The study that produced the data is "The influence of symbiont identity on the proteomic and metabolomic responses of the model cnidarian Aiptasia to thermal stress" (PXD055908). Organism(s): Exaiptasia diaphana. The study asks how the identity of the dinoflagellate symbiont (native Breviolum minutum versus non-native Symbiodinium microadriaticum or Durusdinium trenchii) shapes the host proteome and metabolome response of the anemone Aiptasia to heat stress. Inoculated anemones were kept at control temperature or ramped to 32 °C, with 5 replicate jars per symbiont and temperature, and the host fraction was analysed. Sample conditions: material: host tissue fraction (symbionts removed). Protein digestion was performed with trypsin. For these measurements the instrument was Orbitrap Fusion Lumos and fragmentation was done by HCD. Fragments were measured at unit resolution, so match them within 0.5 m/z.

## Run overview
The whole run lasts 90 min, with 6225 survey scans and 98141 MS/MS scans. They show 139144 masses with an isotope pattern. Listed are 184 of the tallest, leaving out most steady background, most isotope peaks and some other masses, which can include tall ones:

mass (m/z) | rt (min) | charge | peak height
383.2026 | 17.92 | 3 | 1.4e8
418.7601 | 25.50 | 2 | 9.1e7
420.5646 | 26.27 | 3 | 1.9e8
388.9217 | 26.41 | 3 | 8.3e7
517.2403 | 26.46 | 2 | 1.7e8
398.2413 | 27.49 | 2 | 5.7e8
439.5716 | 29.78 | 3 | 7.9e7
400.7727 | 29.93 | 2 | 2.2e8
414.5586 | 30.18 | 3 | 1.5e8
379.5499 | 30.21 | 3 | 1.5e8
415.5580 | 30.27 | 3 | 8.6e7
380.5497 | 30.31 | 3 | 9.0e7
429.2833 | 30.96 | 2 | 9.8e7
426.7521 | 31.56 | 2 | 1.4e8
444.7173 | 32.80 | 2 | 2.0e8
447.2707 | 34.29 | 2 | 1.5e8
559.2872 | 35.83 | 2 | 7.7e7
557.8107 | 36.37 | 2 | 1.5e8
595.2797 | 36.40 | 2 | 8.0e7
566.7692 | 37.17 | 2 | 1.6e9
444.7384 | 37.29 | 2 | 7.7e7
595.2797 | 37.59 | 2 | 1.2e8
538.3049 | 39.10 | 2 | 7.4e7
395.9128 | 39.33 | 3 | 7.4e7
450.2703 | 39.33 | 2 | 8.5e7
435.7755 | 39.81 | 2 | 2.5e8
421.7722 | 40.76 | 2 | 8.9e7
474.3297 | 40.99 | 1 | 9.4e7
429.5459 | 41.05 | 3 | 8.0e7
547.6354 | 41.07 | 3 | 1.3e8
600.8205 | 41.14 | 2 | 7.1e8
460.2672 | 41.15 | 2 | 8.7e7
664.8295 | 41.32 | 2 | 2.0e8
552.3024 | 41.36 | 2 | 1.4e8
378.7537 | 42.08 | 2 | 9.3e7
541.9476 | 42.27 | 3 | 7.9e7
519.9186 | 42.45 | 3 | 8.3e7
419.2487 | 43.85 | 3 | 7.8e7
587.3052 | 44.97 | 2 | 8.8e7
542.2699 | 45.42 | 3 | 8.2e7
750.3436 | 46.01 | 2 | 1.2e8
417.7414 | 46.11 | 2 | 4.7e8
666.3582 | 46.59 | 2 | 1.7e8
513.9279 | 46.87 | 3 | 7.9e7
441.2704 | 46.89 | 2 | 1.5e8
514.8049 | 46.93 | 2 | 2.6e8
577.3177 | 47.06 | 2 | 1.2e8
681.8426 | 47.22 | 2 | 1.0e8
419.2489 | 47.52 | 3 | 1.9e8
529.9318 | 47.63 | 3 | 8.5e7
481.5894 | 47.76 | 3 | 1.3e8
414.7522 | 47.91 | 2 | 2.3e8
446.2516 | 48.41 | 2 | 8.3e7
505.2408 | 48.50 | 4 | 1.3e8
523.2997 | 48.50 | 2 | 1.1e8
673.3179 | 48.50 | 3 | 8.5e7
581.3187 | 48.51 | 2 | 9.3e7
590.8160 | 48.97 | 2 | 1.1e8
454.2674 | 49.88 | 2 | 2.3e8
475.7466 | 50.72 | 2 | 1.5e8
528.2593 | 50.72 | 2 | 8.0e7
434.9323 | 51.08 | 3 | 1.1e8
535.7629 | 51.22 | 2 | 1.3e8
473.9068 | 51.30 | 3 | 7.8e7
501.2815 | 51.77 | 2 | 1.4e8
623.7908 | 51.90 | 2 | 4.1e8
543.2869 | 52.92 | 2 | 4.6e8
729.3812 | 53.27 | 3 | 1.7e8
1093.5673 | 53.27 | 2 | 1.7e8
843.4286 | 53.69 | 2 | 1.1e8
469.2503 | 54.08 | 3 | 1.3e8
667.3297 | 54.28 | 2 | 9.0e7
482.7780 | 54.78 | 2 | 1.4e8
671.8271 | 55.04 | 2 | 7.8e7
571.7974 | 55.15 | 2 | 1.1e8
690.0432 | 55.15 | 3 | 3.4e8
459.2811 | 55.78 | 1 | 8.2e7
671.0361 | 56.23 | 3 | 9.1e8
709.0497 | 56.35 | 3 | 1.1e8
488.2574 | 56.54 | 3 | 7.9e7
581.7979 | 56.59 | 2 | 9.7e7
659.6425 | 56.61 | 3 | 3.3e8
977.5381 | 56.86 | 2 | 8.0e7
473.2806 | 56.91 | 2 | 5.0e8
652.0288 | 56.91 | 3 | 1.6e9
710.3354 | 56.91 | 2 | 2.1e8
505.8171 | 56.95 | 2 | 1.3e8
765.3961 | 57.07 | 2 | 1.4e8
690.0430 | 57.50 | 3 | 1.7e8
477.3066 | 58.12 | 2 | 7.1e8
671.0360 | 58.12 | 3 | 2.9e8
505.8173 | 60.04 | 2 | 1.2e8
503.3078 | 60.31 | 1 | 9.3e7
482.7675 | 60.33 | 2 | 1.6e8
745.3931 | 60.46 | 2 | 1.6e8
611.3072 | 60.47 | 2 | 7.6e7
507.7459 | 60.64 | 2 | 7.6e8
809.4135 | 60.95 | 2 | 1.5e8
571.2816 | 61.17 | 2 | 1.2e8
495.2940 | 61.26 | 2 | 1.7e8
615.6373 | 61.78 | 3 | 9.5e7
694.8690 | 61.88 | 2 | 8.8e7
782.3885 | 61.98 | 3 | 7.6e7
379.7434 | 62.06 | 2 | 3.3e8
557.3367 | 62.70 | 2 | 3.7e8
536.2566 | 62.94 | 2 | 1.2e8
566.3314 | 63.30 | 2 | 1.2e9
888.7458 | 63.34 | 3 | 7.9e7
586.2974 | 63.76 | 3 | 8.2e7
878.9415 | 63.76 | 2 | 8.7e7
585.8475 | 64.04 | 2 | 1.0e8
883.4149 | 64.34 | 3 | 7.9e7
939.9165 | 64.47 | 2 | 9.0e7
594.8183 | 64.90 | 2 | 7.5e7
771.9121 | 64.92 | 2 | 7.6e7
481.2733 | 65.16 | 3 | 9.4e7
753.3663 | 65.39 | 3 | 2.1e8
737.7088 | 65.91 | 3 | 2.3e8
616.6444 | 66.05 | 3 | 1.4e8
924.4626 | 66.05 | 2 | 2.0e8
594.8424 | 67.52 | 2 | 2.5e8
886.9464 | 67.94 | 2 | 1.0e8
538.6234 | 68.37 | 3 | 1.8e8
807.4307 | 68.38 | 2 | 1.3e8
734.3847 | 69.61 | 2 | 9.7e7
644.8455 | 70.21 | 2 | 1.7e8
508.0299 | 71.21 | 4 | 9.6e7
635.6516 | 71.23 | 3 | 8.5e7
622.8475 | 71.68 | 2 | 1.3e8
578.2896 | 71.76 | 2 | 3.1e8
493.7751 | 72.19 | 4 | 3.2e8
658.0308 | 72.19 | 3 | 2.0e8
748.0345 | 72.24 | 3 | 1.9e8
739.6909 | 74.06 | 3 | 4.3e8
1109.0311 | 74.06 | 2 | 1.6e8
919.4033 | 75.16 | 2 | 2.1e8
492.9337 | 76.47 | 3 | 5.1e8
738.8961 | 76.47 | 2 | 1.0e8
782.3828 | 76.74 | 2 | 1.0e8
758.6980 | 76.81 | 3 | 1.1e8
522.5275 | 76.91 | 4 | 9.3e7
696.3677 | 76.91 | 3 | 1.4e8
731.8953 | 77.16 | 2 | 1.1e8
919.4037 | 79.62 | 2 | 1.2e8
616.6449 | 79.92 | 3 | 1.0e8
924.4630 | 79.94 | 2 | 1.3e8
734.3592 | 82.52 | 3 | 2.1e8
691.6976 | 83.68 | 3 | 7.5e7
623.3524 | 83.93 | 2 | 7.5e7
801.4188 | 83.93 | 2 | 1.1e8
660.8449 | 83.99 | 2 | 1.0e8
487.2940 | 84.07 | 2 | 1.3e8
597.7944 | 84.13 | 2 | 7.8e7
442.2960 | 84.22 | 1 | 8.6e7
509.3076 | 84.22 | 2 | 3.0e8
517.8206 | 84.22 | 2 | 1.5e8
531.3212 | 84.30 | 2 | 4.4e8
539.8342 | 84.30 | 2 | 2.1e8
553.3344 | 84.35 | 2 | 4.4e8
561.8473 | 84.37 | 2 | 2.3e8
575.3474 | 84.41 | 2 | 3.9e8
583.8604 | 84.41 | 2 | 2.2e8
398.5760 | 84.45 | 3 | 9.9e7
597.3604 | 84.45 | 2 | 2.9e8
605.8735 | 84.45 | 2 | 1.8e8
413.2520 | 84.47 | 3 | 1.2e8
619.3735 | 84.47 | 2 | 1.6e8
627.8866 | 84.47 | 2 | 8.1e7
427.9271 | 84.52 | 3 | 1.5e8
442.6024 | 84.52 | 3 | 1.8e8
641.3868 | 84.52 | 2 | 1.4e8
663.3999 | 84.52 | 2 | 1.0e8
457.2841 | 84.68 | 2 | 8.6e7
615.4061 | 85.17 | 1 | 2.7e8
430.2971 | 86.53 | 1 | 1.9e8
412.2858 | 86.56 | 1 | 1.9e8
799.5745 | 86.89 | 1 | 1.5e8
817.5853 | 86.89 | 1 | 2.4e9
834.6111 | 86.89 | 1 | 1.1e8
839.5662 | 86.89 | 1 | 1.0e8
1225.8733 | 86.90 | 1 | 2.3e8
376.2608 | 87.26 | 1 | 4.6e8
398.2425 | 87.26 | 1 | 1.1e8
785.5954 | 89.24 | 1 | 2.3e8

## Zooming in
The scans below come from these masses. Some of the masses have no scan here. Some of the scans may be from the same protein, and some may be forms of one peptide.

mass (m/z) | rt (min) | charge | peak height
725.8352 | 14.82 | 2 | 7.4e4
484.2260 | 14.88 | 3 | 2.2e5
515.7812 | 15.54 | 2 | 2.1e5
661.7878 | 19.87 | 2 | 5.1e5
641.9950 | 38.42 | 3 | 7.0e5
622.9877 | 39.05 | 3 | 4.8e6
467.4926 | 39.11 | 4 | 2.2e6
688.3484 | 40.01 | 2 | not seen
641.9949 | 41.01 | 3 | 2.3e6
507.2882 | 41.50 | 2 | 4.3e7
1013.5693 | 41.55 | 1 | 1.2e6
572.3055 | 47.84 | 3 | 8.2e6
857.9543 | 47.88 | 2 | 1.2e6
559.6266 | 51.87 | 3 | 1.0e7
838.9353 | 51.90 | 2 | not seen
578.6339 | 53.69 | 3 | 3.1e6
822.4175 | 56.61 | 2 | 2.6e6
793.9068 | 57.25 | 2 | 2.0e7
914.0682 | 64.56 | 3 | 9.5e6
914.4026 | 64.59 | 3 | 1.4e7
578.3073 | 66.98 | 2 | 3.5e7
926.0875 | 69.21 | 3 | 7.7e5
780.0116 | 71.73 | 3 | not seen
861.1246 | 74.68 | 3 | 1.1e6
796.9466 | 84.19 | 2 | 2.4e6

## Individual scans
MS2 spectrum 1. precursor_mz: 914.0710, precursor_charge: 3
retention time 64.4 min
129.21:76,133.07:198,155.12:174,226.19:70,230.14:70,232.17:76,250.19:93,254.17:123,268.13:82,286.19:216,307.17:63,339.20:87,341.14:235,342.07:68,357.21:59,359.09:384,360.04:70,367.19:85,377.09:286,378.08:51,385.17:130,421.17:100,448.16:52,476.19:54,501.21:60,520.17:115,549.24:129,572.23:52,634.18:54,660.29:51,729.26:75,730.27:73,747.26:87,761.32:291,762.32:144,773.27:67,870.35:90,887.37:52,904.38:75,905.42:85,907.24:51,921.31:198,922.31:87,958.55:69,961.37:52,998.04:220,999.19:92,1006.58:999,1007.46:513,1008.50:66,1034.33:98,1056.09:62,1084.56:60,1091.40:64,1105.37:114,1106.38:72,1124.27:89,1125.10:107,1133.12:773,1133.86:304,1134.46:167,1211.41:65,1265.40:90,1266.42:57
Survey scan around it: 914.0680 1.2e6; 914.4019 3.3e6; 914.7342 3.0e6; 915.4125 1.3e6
Sequence: ESC(+57.02)VPGVPSGYDNLC(+57.02)ALC(+57.02)PDKNC(+57.02)K
Match confidence: confident
Protein: Transferrin-like domain-containing protein (A0A913YRB0)
Ion assignments: 307.17 y_2 | 359.09 b_3-18 | 360.04 b_3-18+i | 377.09 b_3 | 378.08 b_3+i | 421.17 y_3 | 448.16 a_4 | 476.19 b_4 | 549.24 y_4 | 729.26 b_7 | 747.26 y_12^2 | 761.32 y_6 | 762.32 y_6+i | 904.38 y_7-17 | 905.42 y_15-18^2 | 921.31 y_7 | 922.31 y_7+i | 1006.58 y_17^2 | 1034.33 y_8 | 1056.09 y_18^2 | 1084.56 y_19^2 | 1105.37 y_9 or a_11 | 1133.12 y_20^2 | 1265.40 y_10 | 1266.42 y_10+i

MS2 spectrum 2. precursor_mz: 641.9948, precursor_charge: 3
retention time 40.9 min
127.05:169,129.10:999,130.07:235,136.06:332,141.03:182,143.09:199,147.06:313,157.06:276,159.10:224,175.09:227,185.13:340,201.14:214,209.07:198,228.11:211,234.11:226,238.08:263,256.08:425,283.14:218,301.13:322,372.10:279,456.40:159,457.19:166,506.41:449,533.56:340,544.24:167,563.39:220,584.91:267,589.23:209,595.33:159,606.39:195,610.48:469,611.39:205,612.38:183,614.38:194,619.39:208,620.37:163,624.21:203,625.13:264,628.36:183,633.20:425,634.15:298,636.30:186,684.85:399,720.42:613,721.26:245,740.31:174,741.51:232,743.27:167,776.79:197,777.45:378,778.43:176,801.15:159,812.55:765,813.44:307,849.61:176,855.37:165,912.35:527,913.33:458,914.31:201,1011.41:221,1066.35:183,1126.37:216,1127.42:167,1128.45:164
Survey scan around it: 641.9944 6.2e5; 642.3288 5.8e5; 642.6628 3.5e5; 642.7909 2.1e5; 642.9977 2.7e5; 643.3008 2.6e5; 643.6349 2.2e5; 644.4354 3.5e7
Sequence: D(+57.02)KAIALEDVGDKNTYSK
Match confidence: tentative
Runners-up: (+57.02)-DKAIALEDVGDKNTYSK (doubtful); DK(+57.02)AIALEDVGDKNTYSK (doubtful)
Localization is not certain.
Protein: Transferrin-like domain-containing protein (A0A913YRB0), if the peptide is right
Ion assignments (first sequence): 129.10 y_1-18 | 136.06 imm. Y | 147.06 y_1 | 234.11 y_2 | 283.14 b_2-18 | 301.13 b_2 | 372.10 b_3 | 506.41 y_9^2 | 584.91 y_16^3 | 619.39 y_11-18^2 | 628.36 y_11^2 | 684.85 y_12^2 | 720.42 y_13^2 | 740.31 y_6 | 776.79 y_14^2 | 812.55 y_15^2 | 855.37 y_7 | 912.35 y_8 | 1011.41 y_9 | 1126.37 y_10 | 1127.42 y_10+i

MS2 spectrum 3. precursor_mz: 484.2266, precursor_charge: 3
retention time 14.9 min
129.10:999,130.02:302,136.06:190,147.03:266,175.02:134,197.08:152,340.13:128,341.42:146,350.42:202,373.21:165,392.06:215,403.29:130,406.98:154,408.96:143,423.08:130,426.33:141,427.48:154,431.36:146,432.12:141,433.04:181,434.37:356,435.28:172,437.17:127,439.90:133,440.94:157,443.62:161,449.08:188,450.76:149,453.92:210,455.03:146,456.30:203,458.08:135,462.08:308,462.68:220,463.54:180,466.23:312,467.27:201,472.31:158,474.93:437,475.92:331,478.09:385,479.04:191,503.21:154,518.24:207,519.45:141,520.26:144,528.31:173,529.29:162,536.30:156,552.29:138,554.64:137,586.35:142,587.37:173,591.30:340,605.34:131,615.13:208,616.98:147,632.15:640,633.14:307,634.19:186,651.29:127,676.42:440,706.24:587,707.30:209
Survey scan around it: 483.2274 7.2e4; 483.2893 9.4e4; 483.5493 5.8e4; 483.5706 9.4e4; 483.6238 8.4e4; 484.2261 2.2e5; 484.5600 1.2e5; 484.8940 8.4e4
Sequence: KGC(+57.02)GDNIDAQSASK
Match confidence: confident
Protein: Transferrin-like domain-containing protein (A0A913YRB0)
Ion assignments: 129.10 y_1-18 | 147.03 y_1 | 373.21 b_7^2 | 392.06 y_4 | 466.23 b_9^2 | 478.09 parent-18^3 | 503.21 y_5-17 | 520.26 y_5 | 591.30 y_6 | 615.13 b_6-17 | 632.15 b_6 | 633.14 b_6+i | 706.24 y_7 | 707.30 y_7+i

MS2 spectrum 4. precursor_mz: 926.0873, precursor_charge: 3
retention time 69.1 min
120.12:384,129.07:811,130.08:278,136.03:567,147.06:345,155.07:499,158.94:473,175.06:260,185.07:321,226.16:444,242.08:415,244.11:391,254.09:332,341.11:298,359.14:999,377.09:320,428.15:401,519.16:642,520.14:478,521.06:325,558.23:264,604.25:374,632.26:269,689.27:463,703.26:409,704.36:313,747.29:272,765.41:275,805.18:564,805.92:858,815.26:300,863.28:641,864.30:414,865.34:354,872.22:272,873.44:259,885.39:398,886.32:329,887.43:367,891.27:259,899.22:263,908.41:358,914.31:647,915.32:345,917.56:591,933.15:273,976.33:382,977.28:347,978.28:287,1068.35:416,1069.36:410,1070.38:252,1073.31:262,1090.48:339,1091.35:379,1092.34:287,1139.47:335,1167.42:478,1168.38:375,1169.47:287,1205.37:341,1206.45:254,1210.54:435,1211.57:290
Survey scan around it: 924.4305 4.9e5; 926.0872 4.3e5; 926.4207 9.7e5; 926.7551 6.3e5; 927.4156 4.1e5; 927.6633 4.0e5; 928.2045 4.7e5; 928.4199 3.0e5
Sequence: YFKESC(+57.02)VPGVPSGYDNLC(+57.02)ALC(+57.02)PDK
Match confidence: confident
Protein: Transferrin-like domain-containing protein (A0A913YRB0)
Ion assignments: 120.12 imm. F | 136.03 imm. Y | 147.06 y_1 | 341.11 y_3-18 | 359.14 y_3 | 519.16 y_4 | 632.26 y_5 | 703.26 y_6 | 805.18 y_14^2 | 815.26 b_6 | 863.28 y_7 | 864.30 y_7+i | 914.31 b_7 | 915.32 b_7+i | 976.33 y_8 | 1068.35 b_9 | 1073.31 b_19^2 or y_9-17 | 1090.48 y_9 | 1167.42 b_10 | 1168.38 b_10+i | 1205.37 y_10 | 1206.45 y_10+i

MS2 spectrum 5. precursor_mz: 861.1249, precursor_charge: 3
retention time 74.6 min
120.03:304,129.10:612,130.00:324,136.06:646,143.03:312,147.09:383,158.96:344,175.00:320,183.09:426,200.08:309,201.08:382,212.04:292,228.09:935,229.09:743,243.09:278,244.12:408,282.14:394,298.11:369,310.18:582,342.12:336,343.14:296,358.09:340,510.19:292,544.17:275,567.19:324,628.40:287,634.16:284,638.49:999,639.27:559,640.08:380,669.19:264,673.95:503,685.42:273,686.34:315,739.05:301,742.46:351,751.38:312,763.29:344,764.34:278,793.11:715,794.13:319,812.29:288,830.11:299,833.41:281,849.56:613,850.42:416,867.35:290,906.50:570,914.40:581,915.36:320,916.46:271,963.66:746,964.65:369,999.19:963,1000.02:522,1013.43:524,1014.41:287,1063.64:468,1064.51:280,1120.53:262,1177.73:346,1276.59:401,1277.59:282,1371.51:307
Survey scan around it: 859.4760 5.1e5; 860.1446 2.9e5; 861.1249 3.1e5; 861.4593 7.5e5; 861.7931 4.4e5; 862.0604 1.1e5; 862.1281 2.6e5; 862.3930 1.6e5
Sequence: INNNEADLITLDGGKVYIAGTVYK
Match confidence: confident
Protein: a variant or close relative of Transferrin-like domain-containing protein (A0A913YRB0)
Ion assignments: 129.10 y_1-18 | 136.06 imm. Y | 147.09 y_1 | 200.08 a_2 | 228.09 b_2 | 310.18 y_2 | 342.12 b_3 | 510.19 y_4 | 567.19 y_5 | 628.40 y_12^2 | 638.49 y_6 | 686.34 y_13^2 | 742.46 y_14^2 | 751.38 y_7 | 793.11 y_15^2 | 849.56 y_16^2 | 867.35 b_8-17 | 906.50 y_17^2 | 914.40 y_8 | 915.36 y_8+i | 963.66 y_18^2 | 999.19 y_19^2 | 1013.43 y_9 | 1014.41 y_9+i | 1063.64 y_20^2 | 1120.53 y_21^2 | 1177.73 y_22^2

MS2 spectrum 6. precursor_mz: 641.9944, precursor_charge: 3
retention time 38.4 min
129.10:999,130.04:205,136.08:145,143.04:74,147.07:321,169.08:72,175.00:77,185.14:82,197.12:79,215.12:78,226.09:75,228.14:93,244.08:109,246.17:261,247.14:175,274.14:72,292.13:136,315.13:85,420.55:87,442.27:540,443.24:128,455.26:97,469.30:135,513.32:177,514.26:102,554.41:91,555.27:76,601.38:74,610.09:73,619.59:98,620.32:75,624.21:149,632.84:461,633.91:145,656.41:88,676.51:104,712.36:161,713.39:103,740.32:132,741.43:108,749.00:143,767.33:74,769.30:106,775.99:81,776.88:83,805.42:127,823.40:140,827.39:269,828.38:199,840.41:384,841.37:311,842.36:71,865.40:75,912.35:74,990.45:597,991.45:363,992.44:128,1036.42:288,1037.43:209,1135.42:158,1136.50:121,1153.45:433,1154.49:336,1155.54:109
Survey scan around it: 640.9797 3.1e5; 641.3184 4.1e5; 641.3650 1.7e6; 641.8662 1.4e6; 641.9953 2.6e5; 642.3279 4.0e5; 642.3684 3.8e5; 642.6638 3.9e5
Sequence: DKAIALED(+57.02)VGDKNTYSK
Match confidence: doubtful
Runners-up: DKAIALEDVGD(+57.02)KNTYSK (doubtful)
Localization is not certain.
Protein: Transferrin-like domain-containing protein (A0A913YRB0), if the peptide is right
Ion assignments (first sequence): 129.10 y_1-18 | 136.08 imm. Y | 147.07 y_1 | 226.09 b_2-18 | 244.08 b_2 | 315.13 b_3 | 740.32 y_6 | 749.00 y_13^2 | 805.42 y_14^2 | 912.35 y_8

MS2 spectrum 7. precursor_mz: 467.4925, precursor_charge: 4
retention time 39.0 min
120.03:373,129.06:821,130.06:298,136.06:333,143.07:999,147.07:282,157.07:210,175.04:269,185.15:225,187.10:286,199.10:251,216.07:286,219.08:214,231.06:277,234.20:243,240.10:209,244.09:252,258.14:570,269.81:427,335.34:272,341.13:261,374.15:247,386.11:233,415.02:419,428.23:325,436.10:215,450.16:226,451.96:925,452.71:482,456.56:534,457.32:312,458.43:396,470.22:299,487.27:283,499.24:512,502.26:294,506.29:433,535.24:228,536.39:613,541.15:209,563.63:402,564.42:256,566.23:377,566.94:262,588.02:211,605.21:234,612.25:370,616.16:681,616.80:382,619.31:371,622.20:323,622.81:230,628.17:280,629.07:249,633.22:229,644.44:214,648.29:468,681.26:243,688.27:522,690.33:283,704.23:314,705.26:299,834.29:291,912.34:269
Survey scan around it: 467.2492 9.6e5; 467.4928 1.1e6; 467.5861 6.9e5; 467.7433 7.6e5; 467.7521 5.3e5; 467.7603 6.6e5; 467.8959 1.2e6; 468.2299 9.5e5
Sequence: DKAIALEDVGDKNTYSK
Match confidence: confident
Protein: Transferrin-like domain-containing protein (A0A913YRB0)
Ion assignments: 129.06 y_1-18 | 136.06 imm. Y | 147.07 y_1 | 216.07 a_2 or y_2-18 | 234.20 y_2 | 244.09 b_2 | 428.23 b_4 | 456.56 y_8^2 | 499.24 b_5 | 506.29 y_9^2 | 563.63 y_10^2 | 612.25 y_5 or b_6 | 628.17 y_11^2 or b_12^2 | 912.34 y_8

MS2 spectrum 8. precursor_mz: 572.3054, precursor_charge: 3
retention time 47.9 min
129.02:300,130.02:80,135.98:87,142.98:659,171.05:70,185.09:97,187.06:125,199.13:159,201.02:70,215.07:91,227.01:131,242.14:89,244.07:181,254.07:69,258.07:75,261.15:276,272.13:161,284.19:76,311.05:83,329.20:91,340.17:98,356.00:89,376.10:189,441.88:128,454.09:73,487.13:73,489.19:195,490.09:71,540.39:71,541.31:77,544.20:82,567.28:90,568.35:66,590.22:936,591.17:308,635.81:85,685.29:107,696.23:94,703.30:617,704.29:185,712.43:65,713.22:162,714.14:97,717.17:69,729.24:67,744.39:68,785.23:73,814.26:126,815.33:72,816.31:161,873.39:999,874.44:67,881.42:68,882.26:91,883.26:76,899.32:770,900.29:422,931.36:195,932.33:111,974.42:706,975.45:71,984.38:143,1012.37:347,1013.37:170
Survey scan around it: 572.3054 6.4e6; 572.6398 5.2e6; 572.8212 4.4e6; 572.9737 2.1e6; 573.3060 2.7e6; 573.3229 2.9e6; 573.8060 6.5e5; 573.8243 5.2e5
Sequence: KINNNEADLITLDGGK
Match confidence: confident
Protein: a variant or close relative of Transferrin-like domain-containing protein (A0A913YRB0)
Ion assignments: 129.02 y_1-18 | 187.06 y_2-17 | 242.14 b_2 | 244.07 y_3-17 | 261.15 y_3 | 356.00 b_3 | 376.10 y_4 | 489.19 y_5 | 490.09 y_5+i | 567.28 b_5-17 | 590.22 y_6 | 591.17 y_6+i | 685.29 y_7-18 or a_6 | 696.23 b_6-17 | 703.30 y_7 | 704.29 y_7+i | 713.22 b_6 | 714.14 b_6+i | 816.31 y_8 | 881.42 b_8-18 | 882.26 b_8-17 | 899.32 b_8 | 900.29 b_8+i | 931.36 y_9 | 932.33 y_9+i | 1012.37 b_9 | 1013.37 b_9+i

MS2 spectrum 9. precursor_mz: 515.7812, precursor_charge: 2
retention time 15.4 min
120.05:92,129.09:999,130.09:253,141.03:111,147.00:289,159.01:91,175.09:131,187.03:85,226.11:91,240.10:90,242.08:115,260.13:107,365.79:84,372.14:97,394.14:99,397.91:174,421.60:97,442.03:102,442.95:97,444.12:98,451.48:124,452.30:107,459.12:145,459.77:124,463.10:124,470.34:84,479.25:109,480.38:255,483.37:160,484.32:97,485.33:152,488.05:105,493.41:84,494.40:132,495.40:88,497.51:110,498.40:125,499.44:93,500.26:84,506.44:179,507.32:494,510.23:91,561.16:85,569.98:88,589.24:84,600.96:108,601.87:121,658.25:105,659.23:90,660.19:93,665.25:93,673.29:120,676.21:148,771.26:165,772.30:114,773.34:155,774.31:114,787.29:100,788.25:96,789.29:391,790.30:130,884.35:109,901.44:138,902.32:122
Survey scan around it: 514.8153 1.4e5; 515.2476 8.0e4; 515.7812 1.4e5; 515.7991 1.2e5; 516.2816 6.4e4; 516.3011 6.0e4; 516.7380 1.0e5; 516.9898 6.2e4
Sequence: AGDNK(+57.02)DIIK
Match confidence: doubtful
Runners-up: AGDNKD(+57.02)IIK (doubtful)
Localization is not certain.
Protein: Transferrin-like domain-containing protein (A0A913YRB0), if the peptide is right
Ion assignments (first sequence): 129.09 b_2 or y_1-18 | 147.00 y_1 | 242.08 y_2-18 | 260.13 y_2 | 394.14 y_6^2 | 480.38 y_8^2 | 658.25 b_6 | 673.29 y_5 | 771.26 b_7 | 787.29 y_6 | 884.35 b_8

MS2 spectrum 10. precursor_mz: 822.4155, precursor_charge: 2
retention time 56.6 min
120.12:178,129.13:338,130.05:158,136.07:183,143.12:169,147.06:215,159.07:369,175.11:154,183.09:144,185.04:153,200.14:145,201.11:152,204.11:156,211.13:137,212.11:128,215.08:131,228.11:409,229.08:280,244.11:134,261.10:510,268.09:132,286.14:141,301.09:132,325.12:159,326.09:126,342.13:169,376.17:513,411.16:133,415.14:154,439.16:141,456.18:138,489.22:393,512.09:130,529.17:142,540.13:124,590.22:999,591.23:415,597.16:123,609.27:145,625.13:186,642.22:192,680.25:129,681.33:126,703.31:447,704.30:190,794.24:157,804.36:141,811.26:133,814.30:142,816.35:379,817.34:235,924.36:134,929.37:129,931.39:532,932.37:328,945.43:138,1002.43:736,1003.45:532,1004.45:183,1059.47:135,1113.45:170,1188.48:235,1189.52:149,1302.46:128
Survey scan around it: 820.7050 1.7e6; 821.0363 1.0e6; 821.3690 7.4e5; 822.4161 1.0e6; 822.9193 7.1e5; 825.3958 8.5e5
Relative to scan 8, this peptide measures about 71.08 Da lighter. Shared peaks include scan 8's y_3, y_4, y_5, y_6, y_7, y_8 and y_9. Shifted by that mass: scan 8's b_6 to 642.22 (b_5 here).
Sequence: INNNE(+57.02)ADLITLDGGK
Match confidence: fairly confident
Protein: a variant or close relative of Transferrin-like domain-containing protein (A0A913YRB0)
Ion assignments: 147.06 y_1 | 200.14 a_2 | 204.11 y_2 | 211.13 b_2-17 | 228.11 b_2 | 244.11 y_3-17 | 261.10 y_3 | 325.12 b_3-17 | 342.13 b_3 | 376.17 y_4 | 439.16 b_4-17 | 456.18 b_4 | 489.22 y_5 | 590.22 y_6 | 591.23 y_6+i | 625.13 b_5-17 | 642.22 b_5 | 703.31 y_7 | 704.30 y_7+i | 811.26 b_7-17 | 816.35 y_8 | 817.34 y_8+i | 924.36 b_8-17 | 931.39 y_9 | 932.37 y_9+i | 1002.43 y_10 | 1003.45 y_10+i | 1188.48 y_11 | 1189.52 y_11+i | 1302.46 y_12

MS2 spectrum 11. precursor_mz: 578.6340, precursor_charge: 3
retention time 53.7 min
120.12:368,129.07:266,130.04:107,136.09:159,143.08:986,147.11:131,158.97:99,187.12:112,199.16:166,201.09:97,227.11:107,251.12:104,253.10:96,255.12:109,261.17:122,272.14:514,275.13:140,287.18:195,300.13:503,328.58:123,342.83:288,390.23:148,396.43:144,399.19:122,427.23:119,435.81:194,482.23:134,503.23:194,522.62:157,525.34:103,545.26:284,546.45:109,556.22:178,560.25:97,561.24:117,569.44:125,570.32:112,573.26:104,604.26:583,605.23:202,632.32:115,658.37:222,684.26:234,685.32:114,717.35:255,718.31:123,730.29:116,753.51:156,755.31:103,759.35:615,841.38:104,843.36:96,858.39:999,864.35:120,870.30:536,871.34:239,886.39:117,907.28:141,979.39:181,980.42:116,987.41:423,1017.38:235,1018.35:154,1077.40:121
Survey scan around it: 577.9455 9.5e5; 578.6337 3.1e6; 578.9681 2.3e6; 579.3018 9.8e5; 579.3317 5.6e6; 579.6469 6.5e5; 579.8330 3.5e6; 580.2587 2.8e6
Sequence: IRD(+57.02)NQADFITLDAGK
Match confidence: tentative
Runners-up: (+57.02)-IRDNQADFITLDAGK (doubtful)
Localization is not certain.
Protein: Transferrin-like domain-containing protein (A0A913YRB0), if the peptide is right
Ion assignments (first sequence): 120.12 imm. F | 129.07 y_1-18 | 147.11 y_1 | 253.10 b_2-17 | 275.13 y_3 | 342.83 b_5^2 | 390.23 y_4 | 435.81 b_7^2 | 503.23 y_5 | 556.22 b_4 | 604.26 y_6 | 605.23 y_6+i | 684.26 b_5 | 685.32 b_5+i | 717.35 y_7 | 718.31 y_7+i | 730.29 b_12^2 | 755.31 b_6 | 864.35 y_8 | 870.30 b_7 | 871.34 b_7+i | 979.39 y_9 | 980.42 y_9+i | 1017.38 b_8 | 1018.35 b_8+i

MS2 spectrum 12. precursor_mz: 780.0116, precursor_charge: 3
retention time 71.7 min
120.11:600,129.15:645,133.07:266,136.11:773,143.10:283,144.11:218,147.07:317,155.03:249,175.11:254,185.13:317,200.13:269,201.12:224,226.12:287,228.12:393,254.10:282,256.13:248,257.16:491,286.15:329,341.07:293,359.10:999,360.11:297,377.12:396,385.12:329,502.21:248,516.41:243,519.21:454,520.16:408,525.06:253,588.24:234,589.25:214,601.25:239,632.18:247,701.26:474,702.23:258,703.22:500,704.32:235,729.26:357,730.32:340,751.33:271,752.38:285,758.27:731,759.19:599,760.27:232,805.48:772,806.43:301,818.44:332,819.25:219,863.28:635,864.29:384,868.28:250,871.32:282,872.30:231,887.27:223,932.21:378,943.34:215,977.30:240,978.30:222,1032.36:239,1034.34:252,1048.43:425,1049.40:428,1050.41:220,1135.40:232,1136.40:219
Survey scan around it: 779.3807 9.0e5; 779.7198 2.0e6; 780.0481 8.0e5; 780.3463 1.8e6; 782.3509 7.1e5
Compared with scan 1, this peptide measures about 402.18 Da lighter. Shared peaks include that scan's b_3 and b_7. Moved by the same mass: that scan's y_4 to 147.07 (y_1 here), y_6 to 359.10 (y_3 here), y_7 to 519.21 (y_4 here), y_8 to 632.18 (y_5 here), y_10 to 863.28 (y_7 here).
Sequence: ESC(+57.02)VPGVPSGYDNLC(+57.02)ALC(+57.02)PDK
Match confidence: fairly confident
Protein: Transferrin-like domain-containing protein (A0A913YRB0)
Ion assignments: 136.11 imm. Y | 147.07 y_1 | 341.07 y_3-18 | 359.10 y_3 | 360.11 y_3+i | 377.12 b_3 | 502.21 y_4-17 | 519.21 y_4 | 632.18 y_5 | 703.22 y_6 | 704.32 y_6+i | 729.26 b_7 | 805.48 y_14^2 | 818.44 b_15^2 | 863.28 y_7 | 864.29 y_7+i | 932.21 y_17^2

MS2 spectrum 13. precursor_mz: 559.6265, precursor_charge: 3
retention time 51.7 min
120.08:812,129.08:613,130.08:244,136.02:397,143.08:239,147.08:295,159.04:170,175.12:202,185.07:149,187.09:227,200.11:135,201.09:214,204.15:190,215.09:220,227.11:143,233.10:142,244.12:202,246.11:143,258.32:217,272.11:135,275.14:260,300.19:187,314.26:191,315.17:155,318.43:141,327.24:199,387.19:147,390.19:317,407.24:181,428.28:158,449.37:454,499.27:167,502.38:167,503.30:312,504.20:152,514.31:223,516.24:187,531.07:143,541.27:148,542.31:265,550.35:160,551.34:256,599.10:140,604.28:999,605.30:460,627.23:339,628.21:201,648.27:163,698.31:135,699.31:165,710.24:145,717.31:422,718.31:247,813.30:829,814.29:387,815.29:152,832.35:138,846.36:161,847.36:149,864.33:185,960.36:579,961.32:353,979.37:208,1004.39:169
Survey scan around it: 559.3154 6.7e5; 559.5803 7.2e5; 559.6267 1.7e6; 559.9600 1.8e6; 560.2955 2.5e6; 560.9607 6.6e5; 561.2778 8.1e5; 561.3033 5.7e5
Sequence: IRDNQADFITLDAGK
Match confidence: confident
Protein: Transferrin-like domain-containing protein (A0A913YRB0)
Ion assignments: 120.08 imm. F | 129.08 y_1-18 | 136.02 b_2^2 | 147.08 y_1 | 187.09 y_2-17 | 204.15 y_2 | 275.14 y_3 | 314.26 b_5^2 | 390.19 y_4 | 407.24 b_7^2 | 499.27 b_4 | 503.30 y_5 | 604.28 y_6 | 605.30 y_6+i | 627.23 b_5 | 698.31 b_6 | 717.31 y_7 | 718.31 y_7+i | 813.30 b_7 | 814.29 b_7+i | 960.36 b_8 | 961.32 b_8+i | 979.37 y_9

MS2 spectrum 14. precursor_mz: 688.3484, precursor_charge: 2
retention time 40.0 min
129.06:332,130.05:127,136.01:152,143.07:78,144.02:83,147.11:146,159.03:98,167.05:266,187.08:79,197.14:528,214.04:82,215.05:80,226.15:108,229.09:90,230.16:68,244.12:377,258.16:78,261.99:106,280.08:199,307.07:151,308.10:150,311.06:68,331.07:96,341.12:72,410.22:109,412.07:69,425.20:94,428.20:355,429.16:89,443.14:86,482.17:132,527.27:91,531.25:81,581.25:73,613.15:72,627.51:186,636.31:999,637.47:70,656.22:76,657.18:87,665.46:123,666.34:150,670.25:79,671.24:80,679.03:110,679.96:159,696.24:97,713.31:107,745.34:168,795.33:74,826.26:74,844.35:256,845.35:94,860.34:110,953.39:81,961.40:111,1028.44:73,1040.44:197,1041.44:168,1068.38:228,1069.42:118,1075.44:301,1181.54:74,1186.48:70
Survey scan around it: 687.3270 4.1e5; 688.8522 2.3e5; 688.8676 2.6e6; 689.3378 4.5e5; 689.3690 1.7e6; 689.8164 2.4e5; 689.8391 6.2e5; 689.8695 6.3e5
Sequence: H(+57.02)LTTGEVVGYDK
Match confidence: leaning
Runners-up: (+57.02)-HLTTGEVVGYDK (doubtful)
Localization is not certain.
Protein: Transferrin-like domain-containing protein (A0A913YRB0)
Ion assignments (first sequence): 129.06 y_1-18 | 136.01 imm. Y | 147.11 y_1 | 167.05 a_1 | 244.12 y_2-18 | 261.99 y_2 | 280.08 a_2 | 425.20 y_3 | 482.17 y_4 | 581.25 y_5 | 696.24 b_6 | 795.33 b_7 | 1068.38 y_10 | 1069.42 y_10+i | 1181.54 y_11

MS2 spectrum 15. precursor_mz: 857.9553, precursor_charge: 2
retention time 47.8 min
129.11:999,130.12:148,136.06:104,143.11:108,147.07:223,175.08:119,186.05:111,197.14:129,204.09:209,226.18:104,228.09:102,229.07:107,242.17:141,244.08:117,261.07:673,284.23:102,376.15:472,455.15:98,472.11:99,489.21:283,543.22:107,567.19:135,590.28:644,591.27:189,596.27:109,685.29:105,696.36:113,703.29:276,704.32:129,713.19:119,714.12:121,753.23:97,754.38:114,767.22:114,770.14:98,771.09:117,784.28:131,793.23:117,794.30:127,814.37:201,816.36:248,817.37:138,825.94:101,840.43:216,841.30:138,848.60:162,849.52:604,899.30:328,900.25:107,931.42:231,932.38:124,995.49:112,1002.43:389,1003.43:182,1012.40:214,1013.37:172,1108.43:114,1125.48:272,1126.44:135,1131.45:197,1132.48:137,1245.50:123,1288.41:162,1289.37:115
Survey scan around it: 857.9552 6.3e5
Same neutral mass as scan 8, at another charge and at about the same time. The peaks in common include that scan's b_9, y_3, y_4, y_5, y_6, y_7, y_8 and y_9.
Sequence: KINNNEADLITLDGGK
Match confidence: confident
Protein: a variant or close relative of Transferrin-like domain-containing protein (A0A913YRB0)
Ion assignments: 129.11 y_1-18 | 147.07 y_1 | 186.05 y_2-18 | 204.09 y_2 | 242.17 b_2 | 244.08 y_3-17 | 261.07 y_3 | 376.15 y_4 | 472.11 y_5-17 | 489.21 y_5 | 567.19 b_5-17 | 590.28 y_6 | 591.27 y_6+i | 685.29 a_6 or y_7-18 | 703.29 y_7 | 704.32 y_7+i | 713.19 b_6 | 767.22 b_7-17 | 784.28 b_7 | 816.36 y_8 | 817.37 y_8+i | 899.30 b_8 | 900.25 b_8+i | 931.42 y_9 | 932.38 y_9+i | 995.49 b_9-17 | 1002.43 y_10 | 1003.43 y_10+i | 1012.40 b_9 | 1013.37 b_9+i | 1108.43 b_10-17 | 1125.48 b_10 | 1126.44 b_10+i | 1131.45 y_11 | 1132.48 y_11+i | 1245.50 y_12

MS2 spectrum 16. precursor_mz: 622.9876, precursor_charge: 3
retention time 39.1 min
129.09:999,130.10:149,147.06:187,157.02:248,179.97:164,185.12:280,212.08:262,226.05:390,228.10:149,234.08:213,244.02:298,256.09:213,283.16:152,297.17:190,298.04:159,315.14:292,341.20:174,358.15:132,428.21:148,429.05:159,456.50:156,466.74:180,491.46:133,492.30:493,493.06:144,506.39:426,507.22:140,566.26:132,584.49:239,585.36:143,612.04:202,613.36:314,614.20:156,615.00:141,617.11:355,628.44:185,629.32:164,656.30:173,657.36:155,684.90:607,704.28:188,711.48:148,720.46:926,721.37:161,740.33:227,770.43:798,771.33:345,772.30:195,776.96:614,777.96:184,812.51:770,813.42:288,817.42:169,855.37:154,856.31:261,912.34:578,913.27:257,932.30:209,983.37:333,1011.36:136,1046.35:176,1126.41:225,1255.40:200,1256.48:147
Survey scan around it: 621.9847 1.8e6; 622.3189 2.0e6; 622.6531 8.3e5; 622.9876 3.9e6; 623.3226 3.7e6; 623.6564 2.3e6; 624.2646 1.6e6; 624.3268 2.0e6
Same neutral mass as scan 7, in a different charge state and at about the same time. Shared peaks include that scan's b_2, b_4, y_1, y_2, y_8 and y_9^2.
Sequence: DKAIALEDVGDKNTYSK
Match confidence: confident
Protein: Transferrin-like domain-containing protein (A0A913YRB0)
Ion assignments: 129.09 y_1-18 | 147.06 y_1 | 226.05 b_2-18 | 234.08 y_2 | 244.02 b_2 | 315.14 b_3 | 428.21 b_4 | 506.39 y_9^2 | 617.11 parent-18^3 | 628.44 b_12^2 or y_11^2 | 684.90 y_12^2 | 720.46 y_13^2 | 740.33 y_6 | 776.96 y_14^2 | 812.51 y_15^2 | 817.42 b_15^2 | 855.37 y_7 | 856.31 b_8 | 912.34 y_8 | 913.27 y_8+i | 1011.36 y_9 | 1126.41 y_10 | 1255.40 y_11 | 1256.48 y_11+i

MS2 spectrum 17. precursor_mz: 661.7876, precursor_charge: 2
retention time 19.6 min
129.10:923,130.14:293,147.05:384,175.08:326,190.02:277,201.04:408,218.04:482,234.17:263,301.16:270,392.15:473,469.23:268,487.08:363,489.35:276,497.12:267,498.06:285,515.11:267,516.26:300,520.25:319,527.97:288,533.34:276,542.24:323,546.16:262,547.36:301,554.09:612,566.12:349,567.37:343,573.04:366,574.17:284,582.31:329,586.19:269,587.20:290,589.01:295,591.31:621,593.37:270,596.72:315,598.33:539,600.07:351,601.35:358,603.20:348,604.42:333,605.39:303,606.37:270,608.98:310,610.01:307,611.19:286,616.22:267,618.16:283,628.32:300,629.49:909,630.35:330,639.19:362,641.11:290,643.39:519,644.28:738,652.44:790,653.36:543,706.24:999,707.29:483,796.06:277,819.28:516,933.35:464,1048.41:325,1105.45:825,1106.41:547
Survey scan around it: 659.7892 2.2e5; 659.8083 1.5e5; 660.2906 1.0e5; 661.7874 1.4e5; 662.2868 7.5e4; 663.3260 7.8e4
Against scan 3, this peptide measures about 128.10 Da lighter. Recurring here: scan 3's y_1, y_4, y_5, y_6 and y_7.
Sequence: GC(+57.02)GDNIDAQSASK
Match confidence: confident
Protein: Transferrin-like domain-containing protein (A0A913YRB0)
Ion assignments: 147.05 y_1 | 190.02 a_2 | 218.04 b_2 | 234.17 y_2 | 392.15 y_4 | 487.08 b_5-17 | 520.25 y_5 | 591.31 y_6 | 652.44 parent-18^2 | 706.24 y_7 | 707.29 y_7+i | 819.28 y_8 | 933.35 y_9 | 1048.41 y_10 | 1105.45 y_11 | 1106.41 y_11+i

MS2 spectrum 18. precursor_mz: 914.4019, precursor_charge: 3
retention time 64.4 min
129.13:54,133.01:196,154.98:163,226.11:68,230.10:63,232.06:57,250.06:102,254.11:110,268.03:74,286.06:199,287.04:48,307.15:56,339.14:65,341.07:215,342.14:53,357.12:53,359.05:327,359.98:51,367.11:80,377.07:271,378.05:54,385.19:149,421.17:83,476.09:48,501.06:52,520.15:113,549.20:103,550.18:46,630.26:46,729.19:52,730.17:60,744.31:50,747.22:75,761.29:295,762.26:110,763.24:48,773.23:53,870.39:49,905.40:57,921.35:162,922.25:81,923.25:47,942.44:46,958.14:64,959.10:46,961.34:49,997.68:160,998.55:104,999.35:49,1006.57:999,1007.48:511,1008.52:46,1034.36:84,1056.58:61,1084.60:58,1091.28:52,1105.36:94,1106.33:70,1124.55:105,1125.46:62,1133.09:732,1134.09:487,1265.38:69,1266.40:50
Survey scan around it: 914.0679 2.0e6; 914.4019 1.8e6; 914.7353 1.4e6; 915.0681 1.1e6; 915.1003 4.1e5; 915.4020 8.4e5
Sequence: ESC(+57.02)VPGVPSGYDNLC(+57.02)ALC(+57.02)PDKNC(+57.02)K at M+1
Match confidence: confident
Protein: Transferrin-like domain-containing protein (A0A913YRB0)
Ion assignments: 129.13 y_1-18 | 307.15 y_2 | 359.05 b_3-18 | 359.98 b_3-18+i | 377.07 b_3 | 378.05 b_3+i | 421.17 y_3 | 476.09 b_4 | 549.20 y_4 | 550.18 y_4+i | 630.26 b_6 | 744.31 y_6-17 | 761.29 y_6 | 762.26 y_6+i | 905.40 y_15-18^2 | 921.35 y_7 | 922.25 y_7+i | 1006.57 y_17^2 | 1034.36 y_8 | 1084.60 y_19^2 | 1105.36 y_9 | 1106.33 y_9+i | 1133.09 y_20^2 | 1265.38 y_10 | 1266.40 y_10+i

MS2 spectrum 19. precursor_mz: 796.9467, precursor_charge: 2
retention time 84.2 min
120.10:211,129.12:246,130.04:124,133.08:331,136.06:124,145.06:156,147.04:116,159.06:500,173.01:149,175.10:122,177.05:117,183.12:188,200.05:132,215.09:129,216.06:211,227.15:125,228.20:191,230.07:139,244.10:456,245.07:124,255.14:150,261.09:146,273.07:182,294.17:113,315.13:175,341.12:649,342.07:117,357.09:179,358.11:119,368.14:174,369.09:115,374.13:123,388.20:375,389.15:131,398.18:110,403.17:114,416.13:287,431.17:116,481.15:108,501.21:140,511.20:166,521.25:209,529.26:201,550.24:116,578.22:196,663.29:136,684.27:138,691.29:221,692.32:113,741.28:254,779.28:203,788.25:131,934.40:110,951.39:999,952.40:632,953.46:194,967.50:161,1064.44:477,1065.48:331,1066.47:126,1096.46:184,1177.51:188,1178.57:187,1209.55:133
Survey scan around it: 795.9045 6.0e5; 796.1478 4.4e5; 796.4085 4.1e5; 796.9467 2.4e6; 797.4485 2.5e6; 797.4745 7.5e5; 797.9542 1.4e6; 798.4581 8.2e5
Sequence: TAGWILPIGYFLNK
Match confidence: confident
Protein: Transferrin-like domain-containing protein (A0A913YRB0)
Ion assignments: 120.10 imm. F | 136.06 imm. Y | 145.06 a_2 | 147.04 y_1 | 159.06 imm. W | 173.01 b_2 | 230.07 b_3 | 261.09 y_2 | 357.09 y_3-17 | 374.13 y_3 | 398.18 b_4-18 | 416.13 b_4 | 501.21 a_5 | 511.20 b_5-18 | 521.25 y_4 | 529.26 b_5 | 684.27 y_5 | 741.28 y_6 | 934.40 y_8-17 | 951.39 y_8 | 952.40 y_8+i | 1064.44 y_9 | 1065.48 y_9+i | 1177.51 y_10

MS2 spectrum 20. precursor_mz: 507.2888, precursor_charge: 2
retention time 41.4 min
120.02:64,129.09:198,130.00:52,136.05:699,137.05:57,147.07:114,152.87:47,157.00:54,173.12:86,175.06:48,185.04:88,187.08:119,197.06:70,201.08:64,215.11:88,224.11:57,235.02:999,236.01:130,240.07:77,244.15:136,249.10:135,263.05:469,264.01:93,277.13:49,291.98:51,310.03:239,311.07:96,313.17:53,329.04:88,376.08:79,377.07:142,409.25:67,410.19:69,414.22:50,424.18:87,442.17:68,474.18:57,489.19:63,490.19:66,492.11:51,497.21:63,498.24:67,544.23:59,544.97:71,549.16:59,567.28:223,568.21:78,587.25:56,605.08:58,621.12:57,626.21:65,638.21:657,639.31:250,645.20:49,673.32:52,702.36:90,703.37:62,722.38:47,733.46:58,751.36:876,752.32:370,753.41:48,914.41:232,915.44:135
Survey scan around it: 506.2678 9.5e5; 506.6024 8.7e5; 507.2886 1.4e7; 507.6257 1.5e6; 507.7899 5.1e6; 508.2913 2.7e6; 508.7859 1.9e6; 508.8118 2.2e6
Against scan 5, this peptide measures about 1567.79 Da lighter. Shared peaks include scan 5's y_1, y_2, y_5, y_6, y_7 and y_8.
Sequence: VYIAGTVYK
Match confidence: confident
Protein: Transferrin-like domain-containing protein (A0A913YRB0)
Ion assignments: 129.09 y_1-18 | 136.05 imm. Y | 147.07 y_1 | 235.02 a_2 | 263.05 b_2 | 310.03 y_2 | 409.25 y_3 | 492.11 y_4-18 | 498.24 parent-18^2 | 549.16 y_5-18 | 567.28 y_5 | 568.21 y_5+i | 587.25 b_6-18 | 638.21 y_6 | 639.31 y_6+i | 751.36 y_7 | 752.32 y_7+i | 914.41 y_8 | 915.44 y_8+i

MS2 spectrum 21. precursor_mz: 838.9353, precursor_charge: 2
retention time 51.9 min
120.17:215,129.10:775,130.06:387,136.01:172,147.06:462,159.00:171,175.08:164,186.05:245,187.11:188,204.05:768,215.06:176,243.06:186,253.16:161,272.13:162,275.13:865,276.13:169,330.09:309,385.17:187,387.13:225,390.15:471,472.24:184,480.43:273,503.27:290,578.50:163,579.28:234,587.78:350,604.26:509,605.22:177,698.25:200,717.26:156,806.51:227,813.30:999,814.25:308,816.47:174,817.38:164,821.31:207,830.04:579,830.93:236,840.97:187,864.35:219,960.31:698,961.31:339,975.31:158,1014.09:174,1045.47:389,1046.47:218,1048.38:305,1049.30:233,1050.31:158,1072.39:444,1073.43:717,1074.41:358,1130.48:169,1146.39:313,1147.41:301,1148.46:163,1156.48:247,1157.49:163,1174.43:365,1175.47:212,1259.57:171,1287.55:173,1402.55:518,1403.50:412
The same neutral mass as scan 13, at another charge and at about the same time. Recurring here: scan 13's b_8, y_1, y_2, y_3, y_4, y_5, y_6 and y_7.
Sequence: IRDNQADFITLDAGK
Match confidence: confident
Protein: Transferrin-like domain-containing protein (A0A913YRB0)
Ion assignments: 129.10 y_1-18 | 147.06 y_1 | 186.05 y_2-18 | 204.05 y_2 | 253.16 b_2-17 | 275.13 y_3 | 385.17 b_3 | 390.15 y_4 | 503.27 y_5 | 587.78 b_10^2 | 604.26 y_6 | 605.22 y_6+i | 698.25 b_6 | 717.26 y_7 | 813.30 b_7 | 814.25 b_7+i | 830.04 parent-18^2 | 864.35 y_8 | 960.31 b_8 | 961.31 b_8+i | 1073.43 b_9 | 1074.41 b_9+i | 1156.48 b_10-18 | 1174.43 b_10 | 1175.47 b_10+i | 1259.57 a_11 | 1287.55 b_11 | 1402.55 b_12 | 1403.50 b_12+i

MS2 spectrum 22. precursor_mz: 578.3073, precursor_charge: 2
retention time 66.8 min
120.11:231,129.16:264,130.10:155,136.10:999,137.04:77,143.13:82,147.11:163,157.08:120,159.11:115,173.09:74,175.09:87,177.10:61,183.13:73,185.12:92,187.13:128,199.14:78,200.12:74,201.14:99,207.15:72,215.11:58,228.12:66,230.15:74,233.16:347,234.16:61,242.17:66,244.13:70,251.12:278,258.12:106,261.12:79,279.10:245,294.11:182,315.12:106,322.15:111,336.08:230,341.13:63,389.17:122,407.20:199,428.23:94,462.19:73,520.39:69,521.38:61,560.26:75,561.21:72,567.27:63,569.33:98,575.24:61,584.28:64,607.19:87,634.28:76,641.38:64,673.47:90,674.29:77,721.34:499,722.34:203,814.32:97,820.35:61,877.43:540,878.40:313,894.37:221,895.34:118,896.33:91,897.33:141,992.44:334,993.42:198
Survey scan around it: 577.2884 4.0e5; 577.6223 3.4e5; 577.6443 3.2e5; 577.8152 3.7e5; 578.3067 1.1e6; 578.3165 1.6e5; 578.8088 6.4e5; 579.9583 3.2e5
Sequence: YDGVSNLLFK
Match confidence: confident
Protein: Transferrin-like domain-containing protein (A0A913YRB0)
Ion assignments: 120.11 imm. F | 147.11 y_1 | 251.12 a_2 | 261.12 b_2-18 | 279.10 b_2 | 294.11 y_2 | 336.08 b_3 | 389.17 y_3-18 | 407.20 y_3 | 520.39 y_4 | 569.33 parent-18^2 | 634.28 y_5 | 721.34 y_6 | 722.34 y_6+i | 820.35 y_7 | 877.43 y_8 | 878.40 y_8+i | 992.44 y_9 | 993.42 y_9+i

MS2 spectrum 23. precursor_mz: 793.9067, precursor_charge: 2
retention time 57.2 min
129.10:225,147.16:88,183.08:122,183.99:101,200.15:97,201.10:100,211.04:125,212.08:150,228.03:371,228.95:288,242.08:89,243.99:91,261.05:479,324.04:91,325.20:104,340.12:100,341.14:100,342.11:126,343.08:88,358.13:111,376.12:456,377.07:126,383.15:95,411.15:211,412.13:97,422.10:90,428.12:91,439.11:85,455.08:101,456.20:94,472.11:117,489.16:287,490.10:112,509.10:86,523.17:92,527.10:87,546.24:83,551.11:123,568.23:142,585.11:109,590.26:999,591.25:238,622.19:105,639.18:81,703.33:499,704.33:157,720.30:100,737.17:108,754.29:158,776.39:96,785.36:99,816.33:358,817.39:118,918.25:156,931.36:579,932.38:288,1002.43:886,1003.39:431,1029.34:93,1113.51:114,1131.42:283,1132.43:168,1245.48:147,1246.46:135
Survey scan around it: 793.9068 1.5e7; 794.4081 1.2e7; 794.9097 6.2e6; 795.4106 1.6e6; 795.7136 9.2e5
Against scan 10, the neutral mass is about 57.02 Da lighter. Shared peaks include that scan's y_3, y_4, y_5, y_6, y_7, y_8, y_9 and y_10. Moved by the same mass: that scan's b_5 to 585.11, y_11 to 1131.42, y_12 to 1245.48.
Sequence: INNNEADLITLDGGK
Match confidence: confident
Protein: a variant or close relative of Transferrin-like domain-containing protein (A0A913YRB0)
Ion assignments: 129.10 y_1-18 | 147.16 y_1 | 211.04 b_2-17 | 228.03 b_2 | 243.99 y_3-17 | 261.05 y_3 | 324.04 b_3-18 | 342.11 b_3 | 376.12 y_4 | 377.07 y_4+i | 428.12 a_4 | 439.11 b_4-17 | 472.11 y_5-17 | 489.16 y_5 | 490.10 y_5+i | 568.23 b_5-17 | 585.11 b_5 | 590.26 y_6 | 591.25 y_6+i | 639.18 b_6-17 | 703.33 y_7 | 704.33 y_7+i | 754.29 b_7-17 | 816.33 y_8 | 817.39 y_8+i | 931.36 y_9 | 932.38 y_9+i | 1002.43 y_10 | 1003.39 y_10+i | 1113.51 y_11-18 | 1131.42 y_11 | 1132.43 y_11+i | 1245.48 y_12 | 1246.46 y_12+i

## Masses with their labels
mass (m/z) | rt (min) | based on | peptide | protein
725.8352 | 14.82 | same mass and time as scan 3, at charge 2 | KGC(+57.02)GDNIDAQSASK | Transferrin-like domain-containing protein (A0A913YRB0)
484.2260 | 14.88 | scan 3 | KGC(+57.02)GDNIDAQSASK | Transferrin-like domain-containing protein (A0A913YRB0)
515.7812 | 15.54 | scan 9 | AGDNK(+57.02)DIIK (only a guess) | Transferrin-like domain-containing protein (A0A913YRB0), if the peptide is right
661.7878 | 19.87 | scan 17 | GC(+57.02)GDNIDAQSASK | Transferrin-like domain-containing protein (A0A913YRB0)
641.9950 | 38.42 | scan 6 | DKAIALED(+57.02)VGDKNTYSK (only a guess) | Transferrin-like domain-containing protein (A0A913YRB0), if the peptide is right
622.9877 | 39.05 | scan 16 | DKAIALEDVGDKNTYSK | Transferrin-like domain-containing protein (A0A913YRB0)
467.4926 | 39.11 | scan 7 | DKAIALEDVGDKNTYSK | Transferrin-like domain-containing protein (A0A913YRB0)
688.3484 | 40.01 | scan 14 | H(+57.02)LTTGEVVGYDK (site uncertain) | Transferrin-like domain-containing protein (A0A913YRB0)
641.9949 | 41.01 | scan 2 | D(+57.02)KAIALEDVGDKNTYSK (only a guess) | Transferrin-like domain-containing protein (A0A913YRB0), if the peptide is right
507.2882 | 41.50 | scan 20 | VYIAGTVYK | Transferrin-like domain-containing protein (A0A913YRB0)
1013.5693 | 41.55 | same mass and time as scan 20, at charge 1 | VYIAGTVYK | Transferrin-like domain-containing protein (A0A913YRB0)
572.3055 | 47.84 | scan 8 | KINNNEADLITLDGGK | a variant or close relative of Transferrin-like domain-containing protein (A0A913YRB0)
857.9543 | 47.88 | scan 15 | KINNNEADLITLDGGK | a variant or close relative of Transferrin-like domain-containing protein (A0A913YRB0)
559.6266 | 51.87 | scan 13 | IRDNQADFITLDAGK | Transferrin-like domain-containing protein (A0A913YRB0)
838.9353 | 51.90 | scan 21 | IRDNQADFITLDAGK | Transferrin-like domain-containing protein (A0A913YRB0)
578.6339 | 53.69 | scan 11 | IRD(+57.02)NQADFITLDAGK (only a guess) | Transferrin-like domain-containing protein (A0A913YRB0), if the peptide is right
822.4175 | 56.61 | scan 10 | INNNE(+57.02)ADLITLDGGK | a variant or close relative of Transferrin-like domain-containing protein (A0A913YRB0)
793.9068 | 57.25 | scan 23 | INNNEADLITLDGGK | a variant or close relative of Transferrin-like domain-containing protein (A0A913YRB0)
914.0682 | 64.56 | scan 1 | ESC(+57.02)VPGVPSGYDNLC(+57.02)ALC(+57.02)PDKNC(+57.02)K | Transferrin-like domain-containing protein (A0A913YRB0)
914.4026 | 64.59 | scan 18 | ESC(+57.02)VPGVPSGYDNLC(+57.02)ALC(+57.02)PDKNC(+57.02)K at M+1 | Transferrin-like domain-containing protein (A0A913YRB0)
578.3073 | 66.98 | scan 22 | YDGVSNLLFK | Transferrin-like domain-containing protein (A0A913YRB0)
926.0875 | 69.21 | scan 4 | YFKESC(+57.02)VPGVPSGYDNLC(+57.02)ALC(+57.02)PDK | Transferrin-like domain-containing protein (A0A913YRB0)
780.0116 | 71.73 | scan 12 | ESC(+57.02)VPGVPSGYDNLC(+57.02)ALC(+57.02)PDK | Transferrin-like domain-containing protein (A0A913YRB0)
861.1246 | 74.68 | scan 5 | INNNEADLITLDGGKVYIAGTVYK | a variant or close relative of Transferrin-like domain-containing protein (A0A913YRB0)
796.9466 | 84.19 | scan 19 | TAGWILPIGYFLNK | Transferrin-like domain-containing protein (A0A913YRB0)

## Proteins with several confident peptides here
- Scans 1, 3, 4, 5, 7, 8, 10, 12, 13, 14, 15, 16, 17, 18, 19, 20, 21, 22 and 23: 14 peptides of Transferrin-like domain-containing protein (A0A913YRB0) or of its close relatives. Scans 2, 6, 9 and 11 may belong here too.